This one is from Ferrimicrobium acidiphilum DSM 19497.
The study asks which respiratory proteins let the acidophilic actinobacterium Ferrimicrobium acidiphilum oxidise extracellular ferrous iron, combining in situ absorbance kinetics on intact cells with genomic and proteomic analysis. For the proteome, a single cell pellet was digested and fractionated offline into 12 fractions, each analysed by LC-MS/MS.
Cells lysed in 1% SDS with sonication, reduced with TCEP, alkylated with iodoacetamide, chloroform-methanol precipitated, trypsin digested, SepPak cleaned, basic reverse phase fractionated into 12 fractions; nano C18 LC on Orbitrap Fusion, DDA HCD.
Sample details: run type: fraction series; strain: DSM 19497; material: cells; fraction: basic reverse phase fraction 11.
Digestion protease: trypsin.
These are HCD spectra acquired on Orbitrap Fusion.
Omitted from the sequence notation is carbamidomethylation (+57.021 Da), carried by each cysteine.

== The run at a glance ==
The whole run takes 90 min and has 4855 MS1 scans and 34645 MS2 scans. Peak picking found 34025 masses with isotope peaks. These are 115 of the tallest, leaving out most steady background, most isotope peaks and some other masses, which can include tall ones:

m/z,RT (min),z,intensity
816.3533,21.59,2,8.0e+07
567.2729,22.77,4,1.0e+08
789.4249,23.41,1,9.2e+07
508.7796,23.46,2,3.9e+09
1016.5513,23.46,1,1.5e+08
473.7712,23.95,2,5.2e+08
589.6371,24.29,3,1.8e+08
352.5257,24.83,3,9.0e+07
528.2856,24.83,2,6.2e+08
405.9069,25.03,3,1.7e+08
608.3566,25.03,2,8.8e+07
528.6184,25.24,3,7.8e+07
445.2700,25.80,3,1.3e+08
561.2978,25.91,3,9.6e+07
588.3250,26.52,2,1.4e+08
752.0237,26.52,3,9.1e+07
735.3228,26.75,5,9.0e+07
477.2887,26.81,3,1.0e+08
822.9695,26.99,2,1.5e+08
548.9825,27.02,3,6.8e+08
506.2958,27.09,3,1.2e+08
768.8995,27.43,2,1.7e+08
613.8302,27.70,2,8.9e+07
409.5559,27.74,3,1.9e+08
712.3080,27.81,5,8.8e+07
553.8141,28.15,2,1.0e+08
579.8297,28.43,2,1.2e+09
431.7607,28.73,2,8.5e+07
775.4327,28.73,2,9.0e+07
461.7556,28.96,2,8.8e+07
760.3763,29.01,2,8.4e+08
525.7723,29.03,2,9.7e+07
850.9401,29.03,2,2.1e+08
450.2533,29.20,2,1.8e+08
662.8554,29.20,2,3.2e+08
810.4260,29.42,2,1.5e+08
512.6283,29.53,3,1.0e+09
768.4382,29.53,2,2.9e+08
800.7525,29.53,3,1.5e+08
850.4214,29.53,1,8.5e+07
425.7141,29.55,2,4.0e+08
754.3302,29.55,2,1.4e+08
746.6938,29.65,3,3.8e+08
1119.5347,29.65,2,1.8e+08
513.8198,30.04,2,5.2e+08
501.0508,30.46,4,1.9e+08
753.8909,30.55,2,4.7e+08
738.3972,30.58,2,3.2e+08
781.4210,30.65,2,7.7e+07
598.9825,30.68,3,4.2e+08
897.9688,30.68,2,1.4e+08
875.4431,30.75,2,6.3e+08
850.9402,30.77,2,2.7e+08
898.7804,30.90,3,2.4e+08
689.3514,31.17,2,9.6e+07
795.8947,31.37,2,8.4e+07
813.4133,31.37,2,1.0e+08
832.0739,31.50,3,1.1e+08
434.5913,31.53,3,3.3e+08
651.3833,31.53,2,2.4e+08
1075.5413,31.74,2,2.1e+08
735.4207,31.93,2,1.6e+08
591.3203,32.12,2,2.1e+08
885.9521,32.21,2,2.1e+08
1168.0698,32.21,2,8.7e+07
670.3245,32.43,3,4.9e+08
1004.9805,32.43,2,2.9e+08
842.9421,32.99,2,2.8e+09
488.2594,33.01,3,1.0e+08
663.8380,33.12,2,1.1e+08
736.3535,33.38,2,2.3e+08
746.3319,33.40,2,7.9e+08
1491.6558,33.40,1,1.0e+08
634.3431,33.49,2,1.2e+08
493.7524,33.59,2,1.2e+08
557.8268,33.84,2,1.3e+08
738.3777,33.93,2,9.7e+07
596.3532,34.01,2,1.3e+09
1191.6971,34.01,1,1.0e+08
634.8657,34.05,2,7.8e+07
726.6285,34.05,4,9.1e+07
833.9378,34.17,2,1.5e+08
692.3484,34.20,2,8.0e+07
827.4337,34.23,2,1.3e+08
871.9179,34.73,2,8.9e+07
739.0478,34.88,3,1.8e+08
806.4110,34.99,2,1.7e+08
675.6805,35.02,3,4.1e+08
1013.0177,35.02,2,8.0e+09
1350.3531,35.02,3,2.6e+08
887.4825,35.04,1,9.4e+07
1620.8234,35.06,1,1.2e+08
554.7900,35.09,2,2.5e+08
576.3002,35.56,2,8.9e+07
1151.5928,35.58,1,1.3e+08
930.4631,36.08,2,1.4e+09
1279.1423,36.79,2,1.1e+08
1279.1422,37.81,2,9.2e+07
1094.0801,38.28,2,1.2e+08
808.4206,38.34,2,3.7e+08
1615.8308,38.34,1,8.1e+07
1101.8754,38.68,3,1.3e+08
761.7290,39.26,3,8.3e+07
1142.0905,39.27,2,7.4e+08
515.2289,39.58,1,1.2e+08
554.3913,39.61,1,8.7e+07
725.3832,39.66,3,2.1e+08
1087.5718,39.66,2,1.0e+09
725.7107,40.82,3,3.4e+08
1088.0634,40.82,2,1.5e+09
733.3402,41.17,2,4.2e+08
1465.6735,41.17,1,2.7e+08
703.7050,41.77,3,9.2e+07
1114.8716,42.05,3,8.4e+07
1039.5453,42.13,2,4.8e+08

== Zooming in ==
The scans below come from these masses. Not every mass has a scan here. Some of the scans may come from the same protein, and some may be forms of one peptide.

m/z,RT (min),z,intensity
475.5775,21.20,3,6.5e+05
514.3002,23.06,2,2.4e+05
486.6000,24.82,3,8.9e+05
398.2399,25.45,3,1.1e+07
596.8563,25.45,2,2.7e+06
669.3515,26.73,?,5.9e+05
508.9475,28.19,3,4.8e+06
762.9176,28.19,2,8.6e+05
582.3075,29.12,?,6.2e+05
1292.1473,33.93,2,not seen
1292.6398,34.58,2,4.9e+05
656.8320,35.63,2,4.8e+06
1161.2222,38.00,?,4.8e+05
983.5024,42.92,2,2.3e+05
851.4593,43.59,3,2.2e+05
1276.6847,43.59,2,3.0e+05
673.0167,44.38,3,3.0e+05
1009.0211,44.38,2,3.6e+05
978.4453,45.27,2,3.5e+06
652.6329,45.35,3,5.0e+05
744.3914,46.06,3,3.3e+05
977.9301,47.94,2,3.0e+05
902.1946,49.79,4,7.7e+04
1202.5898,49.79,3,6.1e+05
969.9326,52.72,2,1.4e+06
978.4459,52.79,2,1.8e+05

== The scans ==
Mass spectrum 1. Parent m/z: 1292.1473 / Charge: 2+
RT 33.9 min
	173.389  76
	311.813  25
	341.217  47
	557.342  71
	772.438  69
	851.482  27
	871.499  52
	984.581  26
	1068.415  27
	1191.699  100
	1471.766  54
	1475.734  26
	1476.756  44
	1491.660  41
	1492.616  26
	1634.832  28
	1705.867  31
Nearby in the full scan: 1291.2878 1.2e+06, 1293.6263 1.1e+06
Candidates, best first: {"LTNLGYSEAYCQQALVSQPTLAR": "90%"}
Source protein: NAD-specific glutamate dehydrogenase (gdhB, A0A0D8FYP6)
Labelled peaks: y5 (557.342); y8 (871.499); y9 (984.581); y13 (1471.766); y14 (1634.832); y15 (1705.867)

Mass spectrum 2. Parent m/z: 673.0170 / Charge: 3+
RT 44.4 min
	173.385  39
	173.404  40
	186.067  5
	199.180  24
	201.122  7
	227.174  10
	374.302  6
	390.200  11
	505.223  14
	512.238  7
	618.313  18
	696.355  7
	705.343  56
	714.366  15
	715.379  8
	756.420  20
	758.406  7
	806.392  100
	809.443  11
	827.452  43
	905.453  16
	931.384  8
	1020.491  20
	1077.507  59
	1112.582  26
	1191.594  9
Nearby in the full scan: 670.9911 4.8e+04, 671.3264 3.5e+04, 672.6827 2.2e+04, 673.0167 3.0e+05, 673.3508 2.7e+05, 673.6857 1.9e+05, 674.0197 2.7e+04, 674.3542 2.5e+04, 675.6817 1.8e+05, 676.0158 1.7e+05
Candidates, best first: {"LIASLEEALGN[Deamidated]VTSLDQDK": "99%"}
Source protein: NAD-specific glutamate dehydrogenase (gdhB, A0A0D8FYP6)
Labelled peaks: a2 (199.180); int SL (201.122); b2 (227.174); y3 (390.200); y4 (505.223); y5 (618.313); y6 (705.343); b7 (756.420); y7 (806.392); b8-H2O (809.443); b8 (827.452); y8 (905.453); y9 (1020.491); y10 (1077.507); b11 (1112.582)

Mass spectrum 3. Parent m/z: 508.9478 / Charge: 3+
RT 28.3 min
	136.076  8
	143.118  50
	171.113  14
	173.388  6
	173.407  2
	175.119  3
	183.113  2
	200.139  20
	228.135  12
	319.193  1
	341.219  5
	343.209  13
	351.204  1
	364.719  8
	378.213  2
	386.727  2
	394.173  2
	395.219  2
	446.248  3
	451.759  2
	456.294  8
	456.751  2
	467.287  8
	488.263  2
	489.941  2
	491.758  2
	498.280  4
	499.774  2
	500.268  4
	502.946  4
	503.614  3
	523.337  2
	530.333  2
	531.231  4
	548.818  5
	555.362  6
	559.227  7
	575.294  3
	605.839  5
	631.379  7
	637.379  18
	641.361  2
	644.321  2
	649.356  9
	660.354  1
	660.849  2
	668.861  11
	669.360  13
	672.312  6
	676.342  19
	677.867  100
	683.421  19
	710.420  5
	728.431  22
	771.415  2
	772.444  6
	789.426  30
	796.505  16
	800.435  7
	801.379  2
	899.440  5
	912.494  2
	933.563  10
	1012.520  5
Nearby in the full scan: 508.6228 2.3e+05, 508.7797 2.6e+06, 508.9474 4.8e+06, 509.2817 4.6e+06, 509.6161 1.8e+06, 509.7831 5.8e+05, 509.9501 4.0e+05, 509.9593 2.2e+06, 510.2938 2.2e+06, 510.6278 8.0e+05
Candidates, best first: {"GLGSNYHIQVLPAR": "99%"}
Source protein: NAD-specific glutamate dehydrogenase (gdhB, A0A0D8FYP6)
Labelled peaks: immonium Y (136.076); a2 (143.118); b2 (171.113); y1 (175.119); a3 (200.139); b3 (228.135); y3 (343.209); y4 (456.294); y8^2 (467.287); y13^3 (489.941); precursor-H2O^3 (502.946); y9^2 (548.818); y5 (555.362); y10^2 (605.839); y11^2 (649.356); y12-H2O^2 (668.861); y12-H2O^2 isotope (669.360); y12^2 (677.867); y6 (683.421); y7 (796.505); y8 (933.563)
Probable second peptide in the scan: NLLTSHGFK, charge 2, m/z 508.78; its peaks: b3 (341.219); y3 (351.204); y4 (488.263); y5 (575.294); y6 (676.342); y7 (789.426)

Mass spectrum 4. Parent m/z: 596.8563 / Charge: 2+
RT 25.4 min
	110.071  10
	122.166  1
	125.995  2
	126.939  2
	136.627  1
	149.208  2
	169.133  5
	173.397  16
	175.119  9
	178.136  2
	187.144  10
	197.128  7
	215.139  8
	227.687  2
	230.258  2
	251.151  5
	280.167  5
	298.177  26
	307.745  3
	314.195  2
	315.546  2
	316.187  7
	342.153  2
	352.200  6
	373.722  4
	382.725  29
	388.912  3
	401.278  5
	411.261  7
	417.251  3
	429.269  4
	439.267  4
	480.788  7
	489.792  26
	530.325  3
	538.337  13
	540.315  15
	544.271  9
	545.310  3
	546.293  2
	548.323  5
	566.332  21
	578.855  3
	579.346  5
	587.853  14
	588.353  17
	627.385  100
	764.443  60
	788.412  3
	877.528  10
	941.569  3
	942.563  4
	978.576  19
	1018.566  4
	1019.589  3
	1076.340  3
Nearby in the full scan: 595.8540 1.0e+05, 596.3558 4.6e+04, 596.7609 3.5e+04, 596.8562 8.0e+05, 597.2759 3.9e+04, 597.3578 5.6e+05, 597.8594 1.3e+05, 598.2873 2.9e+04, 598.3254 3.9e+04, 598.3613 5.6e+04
Candidates, best first: {"LTTIHPILER": "99%"}
Source protein: NAD-specific glutamate dehydrogenase (gdhB, A0A0D8FYP6)
Labelled peaks: immonium H (110.071); y1 (175.119); a2 (187.144); b2-H2O (197.128); b2 (215.139); int IH (251.151); b3-H2O (298.177); y5^2 (314.195); b3 (316.187); int TIH (352.200); y6-H2O^2 (373.722); y6^2 (382.725); a4 (401.278); b4-H2O (411.261); b4 (429.269); y7^2 (439.267); y8-H2O^2 (480.788); y8^2 (489.792); a5 (538.337); y9^2 (540.315); b5-H2O (548.323); b5 (566.332); precursor-H2O^2 (587.853); precursor-H2O^2 isotope (588.353); y5 (627.385); y6 (764.443); y7 (877.528); y8 (978.576)

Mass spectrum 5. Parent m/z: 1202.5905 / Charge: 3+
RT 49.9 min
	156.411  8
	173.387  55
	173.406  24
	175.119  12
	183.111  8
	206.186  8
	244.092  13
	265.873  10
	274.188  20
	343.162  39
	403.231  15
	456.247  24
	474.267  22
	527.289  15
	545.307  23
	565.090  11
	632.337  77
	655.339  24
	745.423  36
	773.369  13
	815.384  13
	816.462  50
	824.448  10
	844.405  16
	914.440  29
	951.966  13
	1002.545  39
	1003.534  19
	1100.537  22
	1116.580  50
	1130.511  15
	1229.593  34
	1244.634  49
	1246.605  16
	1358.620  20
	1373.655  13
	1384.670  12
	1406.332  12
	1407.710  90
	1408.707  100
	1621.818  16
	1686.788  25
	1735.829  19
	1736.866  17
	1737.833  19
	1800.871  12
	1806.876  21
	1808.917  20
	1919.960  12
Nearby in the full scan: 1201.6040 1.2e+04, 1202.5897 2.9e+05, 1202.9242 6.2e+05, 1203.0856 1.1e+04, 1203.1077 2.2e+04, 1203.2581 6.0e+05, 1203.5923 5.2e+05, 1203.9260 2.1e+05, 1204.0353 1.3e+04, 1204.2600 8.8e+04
Candidates, best first: {"NEVLAQCVSEVETQVLADNVYQNWALSAAEVR": "99%"}
Source protein: NAD-specific glutamate dehydrogenase (gdhB, A0A0D8FYP6)
Labelled peaks: y1 (175.119); b2 (244.092); y2 (274.188); b3 (343.162); y3 (403.231); b4 (456.247); y4 (474.267); b5 (527.289); y5 (545.307); y6 (632.337); b6 (655.339); y7 (745.423); b7 (815.384); y8 (816.462); b8 (914.440); y17-NH3^2 (951.966); y9 (1002.545); y10 (1116.580); b10 (1130.511); b11 (1229.593); y11 (1244.634); b12 (1358.620); y12 (1407.710); y12 isotope (1408.707); b15 (1686.788); y15 (1735.829); y31-NH3^2 (1737.833); y16 (1806.876); y17 (1919.960)

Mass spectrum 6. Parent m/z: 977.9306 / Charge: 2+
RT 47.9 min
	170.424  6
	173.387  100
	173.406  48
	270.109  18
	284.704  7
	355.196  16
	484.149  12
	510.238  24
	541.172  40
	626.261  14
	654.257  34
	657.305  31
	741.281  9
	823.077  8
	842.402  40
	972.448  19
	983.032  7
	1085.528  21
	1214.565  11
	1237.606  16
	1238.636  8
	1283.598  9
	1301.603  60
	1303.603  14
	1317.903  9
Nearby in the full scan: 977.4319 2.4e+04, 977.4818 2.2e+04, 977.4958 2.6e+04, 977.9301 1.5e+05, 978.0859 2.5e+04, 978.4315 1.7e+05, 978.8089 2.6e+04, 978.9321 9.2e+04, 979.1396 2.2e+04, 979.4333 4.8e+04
Candidates, best first: {"CQ[Ammonia-loss]PDGISELESVFSTM[Oxidation]R": "90%"}
Source protein: NAD-specific glutamate dehydrogenase (gdhB, A0A0D8FYP6)
Labelled peaks: int PDG (270.109); b4 (484.149); y4 (510.238); b5 (541.172); a6 (626.261); b6 (654.257); y5 (657.305); b7 (741.281); y15^2 (842.402); y8 (972.448); y9 (1085.528); y10 (1214.565); y11-CH4SO (1237.606); y11-H2O (1283.598); y11 (1301.603)

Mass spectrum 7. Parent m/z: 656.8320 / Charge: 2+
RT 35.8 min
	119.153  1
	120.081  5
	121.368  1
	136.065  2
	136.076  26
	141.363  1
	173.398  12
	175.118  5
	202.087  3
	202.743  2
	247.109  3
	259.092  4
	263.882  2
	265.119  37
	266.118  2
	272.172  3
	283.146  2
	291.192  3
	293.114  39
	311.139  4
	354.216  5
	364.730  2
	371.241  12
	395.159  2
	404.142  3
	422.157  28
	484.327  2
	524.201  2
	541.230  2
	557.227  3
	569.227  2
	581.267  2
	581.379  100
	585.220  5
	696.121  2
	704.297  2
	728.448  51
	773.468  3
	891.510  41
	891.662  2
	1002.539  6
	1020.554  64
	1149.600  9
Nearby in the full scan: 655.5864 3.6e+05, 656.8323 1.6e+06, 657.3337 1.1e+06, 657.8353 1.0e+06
Candidates, best first: {"YEEYFPLPVR": "99%"}
Source protein: NAD-specific glutamate dehydrogenase (gdhB, A0A0D8FYP6)
Labelled peaks: immonium F (120.081); immonium Y (136.076); y1 (175.118); int EE (259.092); a2 (265.119); int YF-CO (283.146); y5^2 (291.192); b2 (293.114); int YF (311.139); y3-NH3 (354.216); y6^2 (364.730); y3 (371.241); b3-H2O (404.142); b3 (422.157); y4 (484.327); a4 (557.227); int EEYF (569.227); y5 (581.379); b4 (585.220); y6 (728.448); y7 (891.510); y8-H2O (1002.539); y8 (1020.554); y9 (1149.600)

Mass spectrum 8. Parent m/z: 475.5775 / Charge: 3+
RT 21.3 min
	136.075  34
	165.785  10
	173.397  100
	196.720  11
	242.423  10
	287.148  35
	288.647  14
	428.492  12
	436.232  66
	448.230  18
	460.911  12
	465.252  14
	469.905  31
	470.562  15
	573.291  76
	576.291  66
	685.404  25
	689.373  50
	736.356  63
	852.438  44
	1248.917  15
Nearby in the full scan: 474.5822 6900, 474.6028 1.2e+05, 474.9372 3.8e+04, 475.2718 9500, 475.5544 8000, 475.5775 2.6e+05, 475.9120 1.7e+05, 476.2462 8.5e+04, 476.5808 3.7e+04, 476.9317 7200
Candidates, best first: {"RYQQLYHFNR": "99%"}
Source protein: NAD-specific glutamate dehydrogenase (gdhB, A0A0D8FYP6)
Labelled peaks: immonium Y (136.075); y4^2 (287.148); b4^2 (288.647); y3 (436.232); b3 (448.230); precursor-NH3^3 (469.905); y4 (573.291); b4 (576.291); b5 (689.373); y5 (736.356); b6 (852.438)

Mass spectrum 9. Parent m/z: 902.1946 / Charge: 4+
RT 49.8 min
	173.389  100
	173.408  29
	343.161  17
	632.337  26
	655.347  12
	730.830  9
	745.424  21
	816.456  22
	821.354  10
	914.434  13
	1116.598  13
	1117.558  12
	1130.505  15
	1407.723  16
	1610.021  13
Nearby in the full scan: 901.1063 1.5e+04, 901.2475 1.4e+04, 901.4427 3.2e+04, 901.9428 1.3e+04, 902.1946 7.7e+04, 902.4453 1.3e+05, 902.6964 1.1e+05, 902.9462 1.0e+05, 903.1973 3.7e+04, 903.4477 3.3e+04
The same neutral mass as scan 5, at another charge and at about the same time. The peaks in common include that scan's b6, b8, b10, y6, y7, y8, y10 and y12.
Candidates, best first: {"NEVLAQCVSEVETQVLADNVYQNWALSAAEVR": "90%"}
Source protein: NAD-specific glutamate dehydrogenase (gdhB, A0A0D8FYP6)
Labelled peaks: b3 (343.161); y6 (632.337); b6 (655.347); y7 (745.424); y8 (816.456); b8 (914.434); y10 (1116.598); b10 (1130.505); y12 (1407.723)

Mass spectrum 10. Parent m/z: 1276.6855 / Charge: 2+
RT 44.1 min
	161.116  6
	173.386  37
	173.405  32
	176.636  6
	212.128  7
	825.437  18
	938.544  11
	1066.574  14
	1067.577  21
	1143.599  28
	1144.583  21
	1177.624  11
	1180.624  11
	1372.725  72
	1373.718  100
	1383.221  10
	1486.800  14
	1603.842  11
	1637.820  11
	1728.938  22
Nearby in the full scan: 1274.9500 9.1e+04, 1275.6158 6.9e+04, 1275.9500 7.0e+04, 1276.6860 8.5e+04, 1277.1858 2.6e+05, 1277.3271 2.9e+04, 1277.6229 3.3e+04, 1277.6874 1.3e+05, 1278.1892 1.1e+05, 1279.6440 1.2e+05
Candidates, best first: {"ISPQVAEVLEIPVGSYEPN[Deamidated]QLIR": "25%", "ISPQVAEVLEIPVGSYEPNQ[Deamidated]LIR": "25%"}
Source protein: NAD-specific glutamate dehydrogenase (gdhB, A0A0D8FYP6), if the peptide is right
Labelled peaks (best match): b10 (1066.574); y12 (1373.718); y13 (1486.800); y15 (1728.938)

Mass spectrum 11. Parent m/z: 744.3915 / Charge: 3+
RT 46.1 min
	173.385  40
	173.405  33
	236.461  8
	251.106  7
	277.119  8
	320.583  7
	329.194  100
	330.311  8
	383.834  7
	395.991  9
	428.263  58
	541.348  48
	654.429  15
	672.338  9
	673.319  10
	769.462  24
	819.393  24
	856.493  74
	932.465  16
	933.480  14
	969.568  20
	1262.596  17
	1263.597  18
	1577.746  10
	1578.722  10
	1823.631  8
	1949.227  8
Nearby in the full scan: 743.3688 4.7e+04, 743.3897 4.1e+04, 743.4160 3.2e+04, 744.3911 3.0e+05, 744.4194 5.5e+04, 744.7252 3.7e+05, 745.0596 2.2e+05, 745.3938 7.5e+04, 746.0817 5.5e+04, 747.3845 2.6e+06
Candidates, best first: {"EFLTQAQ[Deamidated]IDSQISDLLVPGR": "75%", "EFLTQ[Deamidated]AQIDSQISDLLVPGR": "20%"}
Source protein: NAD-specific glutamate dehydrogenase (gdhB, A0A0D8FYP6)
Labelled peaks (best match): b2 (277.119); y3 (329.194); y4 (428.263); y5 (541.348); y6 (654.429); b6-H2O (672.338); b6-NH3 (673.319); y7 (769.462); b7 (819.393); y8 (856.493); b8 (932.465); y9 (969.568); b11 (1262.596); b11 isotope (1263.597); b14 (1577.746)

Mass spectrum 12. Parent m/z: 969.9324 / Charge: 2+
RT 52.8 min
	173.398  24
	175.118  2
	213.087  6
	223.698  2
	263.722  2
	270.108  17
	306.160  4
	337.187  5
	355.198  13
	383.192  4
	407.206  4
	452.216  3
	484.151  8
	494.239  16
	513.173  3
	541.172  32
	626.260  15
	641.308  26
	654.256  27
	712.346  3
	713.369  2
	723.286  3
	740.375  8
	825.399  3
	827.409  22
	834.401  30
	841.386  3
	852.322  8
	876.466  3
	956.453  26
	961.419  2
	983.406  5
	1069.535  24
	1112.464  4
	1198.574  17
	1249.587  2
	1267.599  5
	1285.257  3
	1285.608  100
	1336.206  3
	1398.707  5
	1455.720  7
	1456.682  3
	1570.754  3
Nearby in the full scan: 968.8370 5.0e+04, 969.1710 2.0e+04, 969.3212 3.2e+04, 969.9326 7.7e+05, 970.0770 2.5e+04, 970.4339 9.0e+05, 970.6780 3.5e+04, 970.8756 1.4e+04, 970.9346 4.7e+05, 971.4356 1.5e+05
Against scan 6, this peptide measures about 16.00 Da lighter. Recurring here: that scan's b4, b5 and b6. Shifted by that mass: scan 6's y4 to 494.239, y5 to 641.308, y8 to 956.453, y9 to 1069.535, y10 to 1198.574.
Candidates, best first: {"CQ[Ammonia-loss]PDGISELESVFSTMR": "90%"}
Source protein: NAD-specific glutamate dehydrogenase (gdhB, A0A0D8FYP6)
Labelled peaks: y1 (175.118); int PD (213.087); int PDG (270.108); y2 (306.160); int PDGI (383.192); y3 (407.206); b4 (484.151); y4 (494.239); a5 (513.173); b5 (541.172); a6 (626.260); y5 (641.308); b6 (654.256); b7-H2O (723.286); y6 (740.375); y15-H2O^2 (825.399); y7 (827.409); y15^2 (834.401); b8-H2O (852.322); y8 (956.453); precursor-NH3^2 (961.419); b9 (983.406); y9 (1069.535); b10 (1112.464); y10 (1198.574); y11-H2O (1267.599); y11 (1285.608); y12 (1398.707); y13 (1455.720); y14 (1570.754)

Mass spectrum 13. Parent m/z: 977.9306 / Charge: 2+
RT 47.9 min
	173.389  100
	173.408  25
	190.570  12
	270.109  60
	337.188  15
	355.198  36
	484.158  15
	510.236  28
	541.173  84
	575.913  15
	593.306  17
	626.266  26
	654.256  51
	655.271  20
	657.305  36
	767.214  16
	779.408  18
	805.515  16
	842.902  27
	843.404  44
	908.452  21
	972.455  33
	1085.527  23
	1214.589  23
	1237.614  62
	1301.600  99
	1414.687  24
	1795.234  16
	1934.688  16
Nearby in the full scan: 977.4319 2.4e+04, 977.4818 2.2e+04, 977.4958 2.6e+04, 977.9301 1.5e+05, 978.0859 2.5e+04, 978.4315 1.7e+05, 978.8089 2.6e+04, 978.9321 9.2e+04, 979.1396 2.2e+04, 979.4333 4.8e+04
Same precursor as scan 6 and at about the same time. The peaks in common include that scan's b5, b6, y4, y5, y8, y9, y10 and y11.
Candidates, best first: {"CQ[Ammonia-loss]PDGISELESVFSTM[Oxidation]R": "70%"}
Source protein: NAD-specific glutamate dehydrogenase (gdhB, A0A0D8FYP6), if the peptide is right
Labelled peaks: int PDG (270.109); b4 (484.158); y4 (510.236); b5 (541.173); y5-CH4SO (593.306); a6 (626.266); b6 (654.256); y5 (657.305); y7-CH4SO (779.408); y7 (843.404); y8-CH4SO (908.452); y8 (972.455); y9 (1085.527); y10 (1214.589); y11-CH4SO (1237.614); y11 (1301.600); y12 (1414.687)

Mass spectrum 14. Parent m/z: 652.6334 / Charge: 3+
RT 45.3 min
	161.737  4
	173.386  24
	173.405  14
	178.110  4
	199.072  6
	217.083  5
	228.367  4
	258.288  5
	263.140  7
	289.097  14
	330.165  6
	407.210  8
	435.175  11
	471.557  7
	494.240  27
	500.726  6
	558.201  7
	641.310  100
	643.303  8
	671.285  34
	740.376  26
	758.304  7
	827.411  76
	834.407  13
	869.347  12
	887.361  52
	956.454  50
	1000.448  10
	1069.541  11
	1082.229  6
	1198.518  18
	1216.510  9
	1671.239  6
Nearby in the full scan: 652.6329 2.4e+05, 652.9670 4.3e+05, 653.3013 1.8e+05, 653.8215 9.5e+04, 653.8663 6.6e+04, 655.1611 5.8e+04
Relative to scan 12, the neutral mass is about 17.03 Da heavier. Recurring here: that scan's y3, y4, y5, y6, y7, y8, y9 and y15^2. Moved by the same mass: scan 12's b5 to 558.201, b6 to 671.285, b9 to 1000.448.
Candidates, best first: {"CQPDGISELESVFSTMR": "99%"}
Source protein: NAD-specific glutamate dehydrogenase (gdhB, A0A0D8FYP6)
Labelled peaks: int SE-H2O (199.072); int SE (217.083); b2 (289.097); int ISE (330.165); y3 (407.210); y4 (494.240); b5 (558.201); y5 (641.310); y11^2 (643.303); b6 (671.285); y6 (740.376); y7 (827.411); y15^2 (834.407); b8-H2O (869.347); b8 (887.361); y8 (956.454); b9 (1000.448); y9 (1069.541); b11-H2O (1198.518); b11 (1216.510)

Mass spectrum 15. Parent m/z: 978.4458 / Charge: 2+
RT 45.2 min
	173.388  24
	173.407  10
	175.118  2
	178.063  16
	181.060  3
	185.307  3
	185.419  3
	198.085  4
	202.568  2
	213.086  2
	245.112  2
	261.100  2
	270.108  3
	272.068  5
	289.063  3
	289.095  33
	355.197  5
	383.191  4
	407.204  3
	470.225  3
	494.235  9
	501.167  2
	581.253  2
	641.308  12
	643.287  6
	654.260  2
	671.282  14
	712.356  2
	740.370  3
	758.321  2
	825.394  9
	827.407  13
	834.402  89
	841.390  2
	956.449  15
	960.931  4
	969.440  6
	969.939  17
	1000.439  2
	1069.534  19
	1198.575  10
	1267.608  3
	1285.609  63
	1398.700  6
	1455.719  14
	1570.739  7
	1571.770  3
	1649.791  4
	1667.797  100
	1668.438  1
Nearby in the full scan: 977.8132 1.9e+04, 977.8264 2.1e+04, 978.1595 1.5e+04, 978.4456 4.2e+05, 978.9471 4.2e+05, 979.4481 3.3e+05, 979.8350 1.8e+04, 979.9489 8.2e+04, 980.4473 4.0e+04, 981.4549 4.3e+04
Same neutral mass as scan 14, in a different charge state and at about the same time. The peaks in common include that scan's y3, y4, y5, y6, y7, y8, y9 and y15^2.
Candidates, best first: {"CQPDGISELESVFSTMR": "99%"}
Source protein: NAD-specific glutamate dehydrogenase (gdhB, A0A0D8FYP6)
Labelled peaks: y1 (175.118); int PD (213.086); a2 (261.100); int PDG (270.108); b2-NH3 (272.068); b2 (289.095); int PDGI (383.191); y3 (407.204); int PDGIS (470.225); y4 (494.235); y5 (641.308); a6 (643.287); b6-NH3 (654.260); b6 (671.282); y6 (740.370); b7 (758.321); y15-H2O^2 (825.394); y7 (827.407); y15^2 (834.402); y8 (956.449); precursor-H2O^2 (969.440); precursor-NH3^2 (969.939); b9 (1000.439); y9 (1069.534); y10 (1198.575); y11-H2O (1267.608); y11 (1285.609); y12 (1398.700); y13 (1455.719); y14 (1570.739); y15-H2O (1649.791); y15 (1667.797)

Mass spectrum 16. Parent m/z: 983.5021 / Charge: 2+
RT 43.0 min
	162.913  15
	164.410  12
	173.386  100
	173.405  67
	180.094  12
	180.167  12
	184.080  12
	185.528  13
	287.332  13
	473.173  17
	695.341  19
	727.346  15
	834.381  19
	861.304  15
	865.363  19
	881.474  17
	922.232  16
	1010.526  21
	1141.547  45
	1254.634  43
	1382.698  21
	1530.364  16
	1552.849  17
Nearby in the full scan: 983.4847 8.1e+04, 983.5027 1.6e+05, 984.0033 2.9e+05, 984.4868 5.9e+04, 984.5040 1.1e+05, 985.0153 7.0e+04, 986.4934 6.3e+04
Candidates, best first: {"LDLNQQLMESSLLDHPL": "90%"}
Source protein: NAD-specific glutamate dehydrogenase (gdhB, A0A0D8FYP6)
Labelled peaks: b6-NH3 (695.341); y8 (881.474); y9 (1010.526); y10 (1141.547); y11 (1254.634); y12 (1382.698)

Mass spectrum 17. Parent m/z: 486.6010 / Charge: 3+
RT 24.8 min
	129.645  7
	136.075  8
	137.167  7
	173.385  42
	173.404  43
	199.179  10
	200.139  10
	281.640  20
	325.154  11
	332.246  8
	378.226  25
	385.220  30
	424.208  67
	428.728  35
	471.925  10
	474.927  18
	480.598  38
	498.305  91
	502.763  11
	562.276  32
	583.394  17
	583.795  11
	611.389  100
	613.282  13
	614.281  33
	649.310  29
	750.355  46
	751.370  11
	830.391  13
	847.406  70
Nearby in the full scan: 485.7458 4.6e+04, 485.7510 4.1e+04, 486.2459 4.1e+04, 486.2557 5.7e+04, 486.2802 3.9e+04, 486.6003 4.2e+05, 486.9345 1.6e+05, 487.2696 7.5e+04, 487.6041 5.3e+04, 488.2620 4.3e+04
Candidates, best first: {"RLN[Deamidated]LLPTSHSYR": "95%"}
Source protein: NAD-specific glutamate dehydrogenase (gdhB, A0A0D8FYP6)
Labelled peaks: immonium Y (136.075); y4^2 (281.640); y5^2 (325.154); b3 (385.220); y7^2 (424.208); precursor-H2O^3 (480.598); b4 (498.305); y4 (562.276); a5 (583.394); b5 (611.389); y5 (649.310); y6 (750.355); y7-NH3 (830.391); y7 (847.406)

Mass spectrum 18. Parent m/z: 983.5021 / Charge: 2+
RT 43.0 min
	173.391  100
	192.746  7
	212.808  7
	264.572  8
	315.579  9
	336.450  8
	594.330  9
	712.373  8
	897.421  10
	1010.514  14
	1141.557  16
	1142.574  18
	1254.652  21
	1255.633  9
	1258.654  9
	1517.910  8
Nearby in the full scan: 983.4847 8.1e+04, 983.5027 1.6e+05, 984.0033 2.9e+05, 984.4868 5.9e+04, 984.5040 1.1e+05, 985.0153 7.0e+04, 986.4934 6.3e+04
The same precursor as scan 16 and at about the same time. Recurring here: that scan's y9, y10 and y11.
Candidates, best first: {"LDLNQQLMESSLLDHPL": "90%"}
Source protein: NAD-specific glutamate dehydrogenase (gdhB, A0A0D8FYP6)
Labelled peaks: y5 (594.330); b6 (712.373); y9 (1010.514); y10 (1141.557); y11 (1254.652)

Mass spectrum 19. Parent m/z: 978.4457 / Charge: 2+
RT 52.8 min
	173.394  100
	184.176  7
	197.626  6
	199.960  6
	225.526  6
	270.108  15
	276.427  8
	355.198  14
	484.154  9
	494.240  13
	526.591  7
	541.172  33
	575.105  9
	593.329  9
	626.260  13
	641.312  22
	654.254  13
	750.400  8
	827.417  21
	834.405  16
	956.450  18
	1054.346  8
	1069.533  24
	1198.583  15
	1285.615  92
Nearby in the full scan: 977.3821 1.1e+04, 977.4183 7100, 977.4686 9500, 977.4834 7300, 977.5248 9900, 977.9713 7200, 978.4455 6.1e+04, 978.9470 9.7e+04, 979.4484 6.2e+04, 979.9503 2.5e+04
The same precursor as scan 15, but 8 min later. Shared peaks include that scan's y4, y5, y7, y8, y9, y10, y11 and y15^2.
Candidates, best first: {"CQPDGISELESVFSTMR": "98%"}
Source protein: NAD-specific glutamate dehydrogenase (gdhB, A0A0D8FYP6)
Labelled peaks: int PDG (270.108); b4-NH3 (484.154); y4 (494.240); b5-NH3 (541.172); y5 (641.312); b6-NH3 (654.254); y7 (827.417); y15^2 (834.405); y8 (956.450); y9 (1069.533); y10 (1198.583); y11 (1285.615)

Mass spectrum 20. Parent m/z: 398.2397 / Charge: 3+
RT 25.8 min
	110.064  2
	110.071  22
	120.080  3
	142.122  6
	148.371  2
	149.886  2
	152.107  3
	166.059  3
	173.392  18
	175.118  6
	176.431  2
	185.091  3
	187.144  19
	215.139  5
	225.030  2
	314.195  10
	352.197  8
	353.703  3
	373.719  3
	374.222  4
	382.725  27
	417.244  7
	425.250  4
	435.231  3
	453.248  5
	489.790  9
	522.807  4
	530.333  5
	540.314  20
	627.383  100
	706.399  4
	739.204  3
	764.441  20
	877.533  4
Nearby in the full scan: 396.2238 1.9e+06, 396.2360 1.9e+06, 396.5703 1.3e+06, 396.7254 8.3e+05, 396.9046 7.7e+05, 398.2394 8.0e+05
Same neutral mass as scan 4, in a different charge state and at about the same time. The peaks in common include scan 4's y1, y5, y5^2, y6, y6^2, y7, y8^2 and y9^2.
Candidates, best first: {"LTTIHPILER": "99%"}
Source protein: NAD-specific glutamate dehydrogenase (gdhB, A0A0D8FYP6)
Labelled peaks: immonium H (110.071); y1 (175.118); a2 (187.144); b2 (215.139); y5^2 (314.195); int TIH (352.197); y6-H2O^2 (373.719); y6^2 (382.725); y3 (417.244); int TTIH (453.248); y8^2 (489.790); y4 (530.333); y9^2 (540.314); y5 (627.383); y6 (764.441); y7 (877.533)

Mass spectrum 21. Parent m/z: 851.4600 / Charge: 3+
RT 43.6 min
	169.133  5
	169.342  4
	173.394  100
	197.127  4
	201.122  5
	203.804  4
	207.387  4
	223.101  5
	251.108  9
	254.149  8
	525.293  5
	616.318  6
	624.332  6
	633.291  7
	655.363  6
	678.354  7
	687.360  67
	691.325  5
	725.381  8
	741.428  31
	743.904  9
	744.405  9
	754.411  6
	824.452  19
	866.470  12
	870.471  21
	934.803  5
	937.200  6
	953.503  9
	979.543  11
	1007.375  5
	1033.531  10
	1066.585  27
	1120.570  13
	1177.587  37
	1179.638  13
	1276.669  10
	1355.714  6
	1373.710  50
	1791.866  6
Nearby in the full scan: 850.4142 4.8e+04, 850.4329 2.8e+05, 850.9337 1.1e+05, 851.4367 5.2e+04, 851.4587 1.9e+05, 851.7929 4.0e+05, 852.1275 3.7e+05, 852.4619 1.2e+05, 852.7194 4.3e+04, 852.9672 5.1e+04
Candidates, best first: {"ISPQVAEVLEIPVGSYEPNQ[Deamidated]LIR": "50%", "ISPQVAEVLEIPVGSYEPN[Deamidated]QLIR": "45%"}
Source protein: NAD-specific glutamate dehydrogenase (gdhB, A0A0D8FYP6)
Labelled peaks (best match): int PV-CO (169.133); int PV (197.127); b2 (201.122); int PVG (254.149); int PVGSYE (633.291); y12-H2O^2 (678.354); y12^2 (687.360); b7 (725.381); y6 (741.428); y13^2 (743.904); y13^2 isotope (744.405); b8 (824.452); y7 (870.471); y8 (1033.531); b10 (1066.585); y9 (1120.570); y10 (1177.587); y11 (1276.669); y12-H2O (1355.714); y12 (1373.710)

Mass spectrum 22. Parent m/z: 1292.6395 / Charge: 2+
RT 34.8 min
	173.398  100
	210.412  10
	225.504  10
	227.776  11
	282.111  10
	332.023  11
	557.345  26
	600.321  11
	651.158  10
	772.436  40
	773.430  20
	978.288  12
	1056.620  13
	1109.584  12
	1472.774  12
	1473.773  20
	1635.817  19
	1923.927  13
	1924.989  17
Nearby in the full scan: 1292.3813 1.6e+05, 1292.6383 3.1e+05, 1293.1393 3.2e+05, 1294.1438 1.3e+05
Against scan 1, the neutral mass is about 0.98 Da heavier. The peaks in common include that scan's y5. Shifted by that mass: scan 1's y13 to 1472.774, y14 to 1635.817.
Candidates, best first: {"LTNLGYSEAYCQQALVSQ[Deamidated]PTLAR": "55%"}
Source protein: NAD-specific glutamate dehydrogenase (gdhB, A0A0D8FYP6), if the peptide is right
Labelled peaks: y5 (557.345); y7 (773.430); y10 (1056.620); y13 (1472.774); y13 isotope (1473.773); y14 (1635.817)

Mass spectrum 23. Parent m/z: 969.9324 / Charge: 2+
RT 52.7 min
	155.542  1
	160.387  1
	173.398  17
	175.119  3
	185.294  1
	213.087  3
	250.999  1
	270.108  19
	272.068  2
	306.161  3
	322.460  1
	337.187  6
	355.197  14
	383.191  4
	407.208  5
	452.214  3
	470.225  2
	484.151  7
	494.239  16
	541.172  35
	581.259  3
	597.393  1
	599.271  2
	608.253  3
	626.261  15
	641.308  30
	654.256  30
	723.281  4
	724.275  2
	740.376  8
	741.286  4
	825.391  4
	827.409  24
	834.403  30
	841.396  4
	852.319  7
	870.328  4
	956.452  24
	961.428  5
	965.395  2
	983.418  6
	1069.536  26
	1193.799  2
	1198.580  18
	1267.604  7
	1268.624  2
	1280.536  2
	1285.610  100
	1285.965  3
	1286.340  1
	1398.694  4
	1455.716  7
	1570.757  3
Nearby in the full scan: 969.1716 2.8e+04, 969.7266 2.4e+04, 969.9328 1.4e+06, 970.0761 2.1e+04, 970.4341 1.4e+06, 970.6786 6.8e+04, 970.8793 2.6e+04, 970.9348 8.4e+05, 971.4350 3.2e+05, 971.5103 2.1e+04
Same precursor as scan 12 and at about the same time. The peaks in common include that scan's y8, y9, y10, y11, y12, y13, y14 and y15^2.
Candidates, best first: {"CQ[Ammonia-loss]PDGISELESVFSTMR": "90%"}
Source protein: NAD-specific glutamate dehydrogenase (gdhB, A0A0D8FYP6)
Labelled peaks: y1 (175.119); int PD (213.087); int PDG (270.108); b2 (272.068); y2 (306.161); int PDGI (383.191); y3 (407.208); int PDGIS (470.225); b4 (484.151); y4 (494.239); b5 (541.172); int PDGISE (599.271); a6 (626.261); y5 (641.308); b6 (654.256); b7-H2O (723.281); y6 (740.376); b7 (741.286); y15-H2O^2 (825.391); y7 (827.409); y15^2 (834.403); b8-H2O (852.319); b8 (870.328); y8 (956.452); precursor-NH3^2 (961.428); b9 (983.418); y9 (1069.536); y10 (1198.580); y11-H2O (1267.604); b12-H2O (1280.536); y11 (1285.610); y12 (1398.694); y13 (1455.716); y14 (1570.757)

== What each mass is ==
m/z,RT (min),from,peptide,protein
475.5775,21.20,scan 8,RYQQLYHFNR,gdhB
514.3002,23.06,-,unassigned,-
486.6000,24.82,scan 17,RLN[Deamidated]LLPTSHSYR,gdhB
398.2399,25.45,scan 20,LTTIHPILER,gdhB
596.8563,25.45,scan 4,LTTIHPILER,gdhB
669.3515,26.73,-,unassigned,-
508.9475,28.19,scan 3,GLGSNYHIQVLPAR,gdhB
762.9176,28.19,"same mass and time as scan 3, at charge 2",GLGSNYHIQVLPAR,gdhB
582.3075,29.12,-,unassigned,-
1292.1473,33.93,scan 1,LTNLGYSEAYCQQALVSQPTLAR,gdhB
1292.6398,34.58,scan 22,LTNLGYSEAYCQQALVSQ[Deamidated]PTLAR (uncertain),"gdhB, if the peptide is right"
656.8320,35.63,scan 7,YEEYFPLPVR,gdhB
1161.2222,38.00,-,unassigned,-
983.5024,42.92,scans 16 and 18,LDLNQQLMESSLLDHPL,gdhB
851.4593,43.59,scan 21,ISPQVAEVLEIPVGSYEPNQ[Deamidated]LIR (site uncertain),gdhB
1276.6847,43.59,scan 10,ISPQVAEVLEIPVGSYEPN[Deamidated]QLIR (only a guess),"gdhB, if the peptide is right"
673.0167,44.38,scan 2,LIASLEEALGN[Deamidated]VTSLDQDK,gdhB
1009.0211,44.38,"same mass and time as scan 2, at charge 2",LIASLEEALGN[Deamidated]VTSLDQDK,gdhB
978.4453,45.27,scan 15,CQPDGISELESVFSTMR,gdhB
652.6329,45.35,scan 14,CQPDGISELESVFSTMR,gdhB
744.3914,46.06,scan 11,EFLTQAQ[Deamidated]IDSQISDLLVPGR (site uncertain),gdhB
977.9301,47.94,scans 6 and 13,CQ[Ammonia-loss]PDGISELESVFSTM[Oxidation]R,gdhB
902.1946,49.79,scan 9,NEVLAQCVSEVETQVLADNVYQNWALSAAEVR,gdhB
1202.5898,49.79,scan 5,NEVLAQCVSEVETQVLADNVYQNWALSAAEVR,gdhB
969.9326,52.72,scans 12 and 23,CQ[Ammonia-loss]PDGISELESVFSTMR,gdhB
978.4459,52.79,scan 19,CQPDGISELESVFSTMR,gdhB

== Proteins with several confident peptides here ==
- Scans 1, 2, 3, 4, 5, 6, 7, 8, 9, 11, 12, 14, 15, 16, 17, 18, 19, 20, 21 and 23: 12 peptides of NAD-specific glutamate dehydrogenase (gdhB, A0A0D8FYP6). These scans cover residues 96-112, 143-152, 197-206, 275-288, 340-351, 658-680, 706-724, 1037-1059, 1170-1201, 1258-1274, 1279-1288 and 1430-1449 of its 1555 residues. Scans 10, 13 and 22 may belong here too.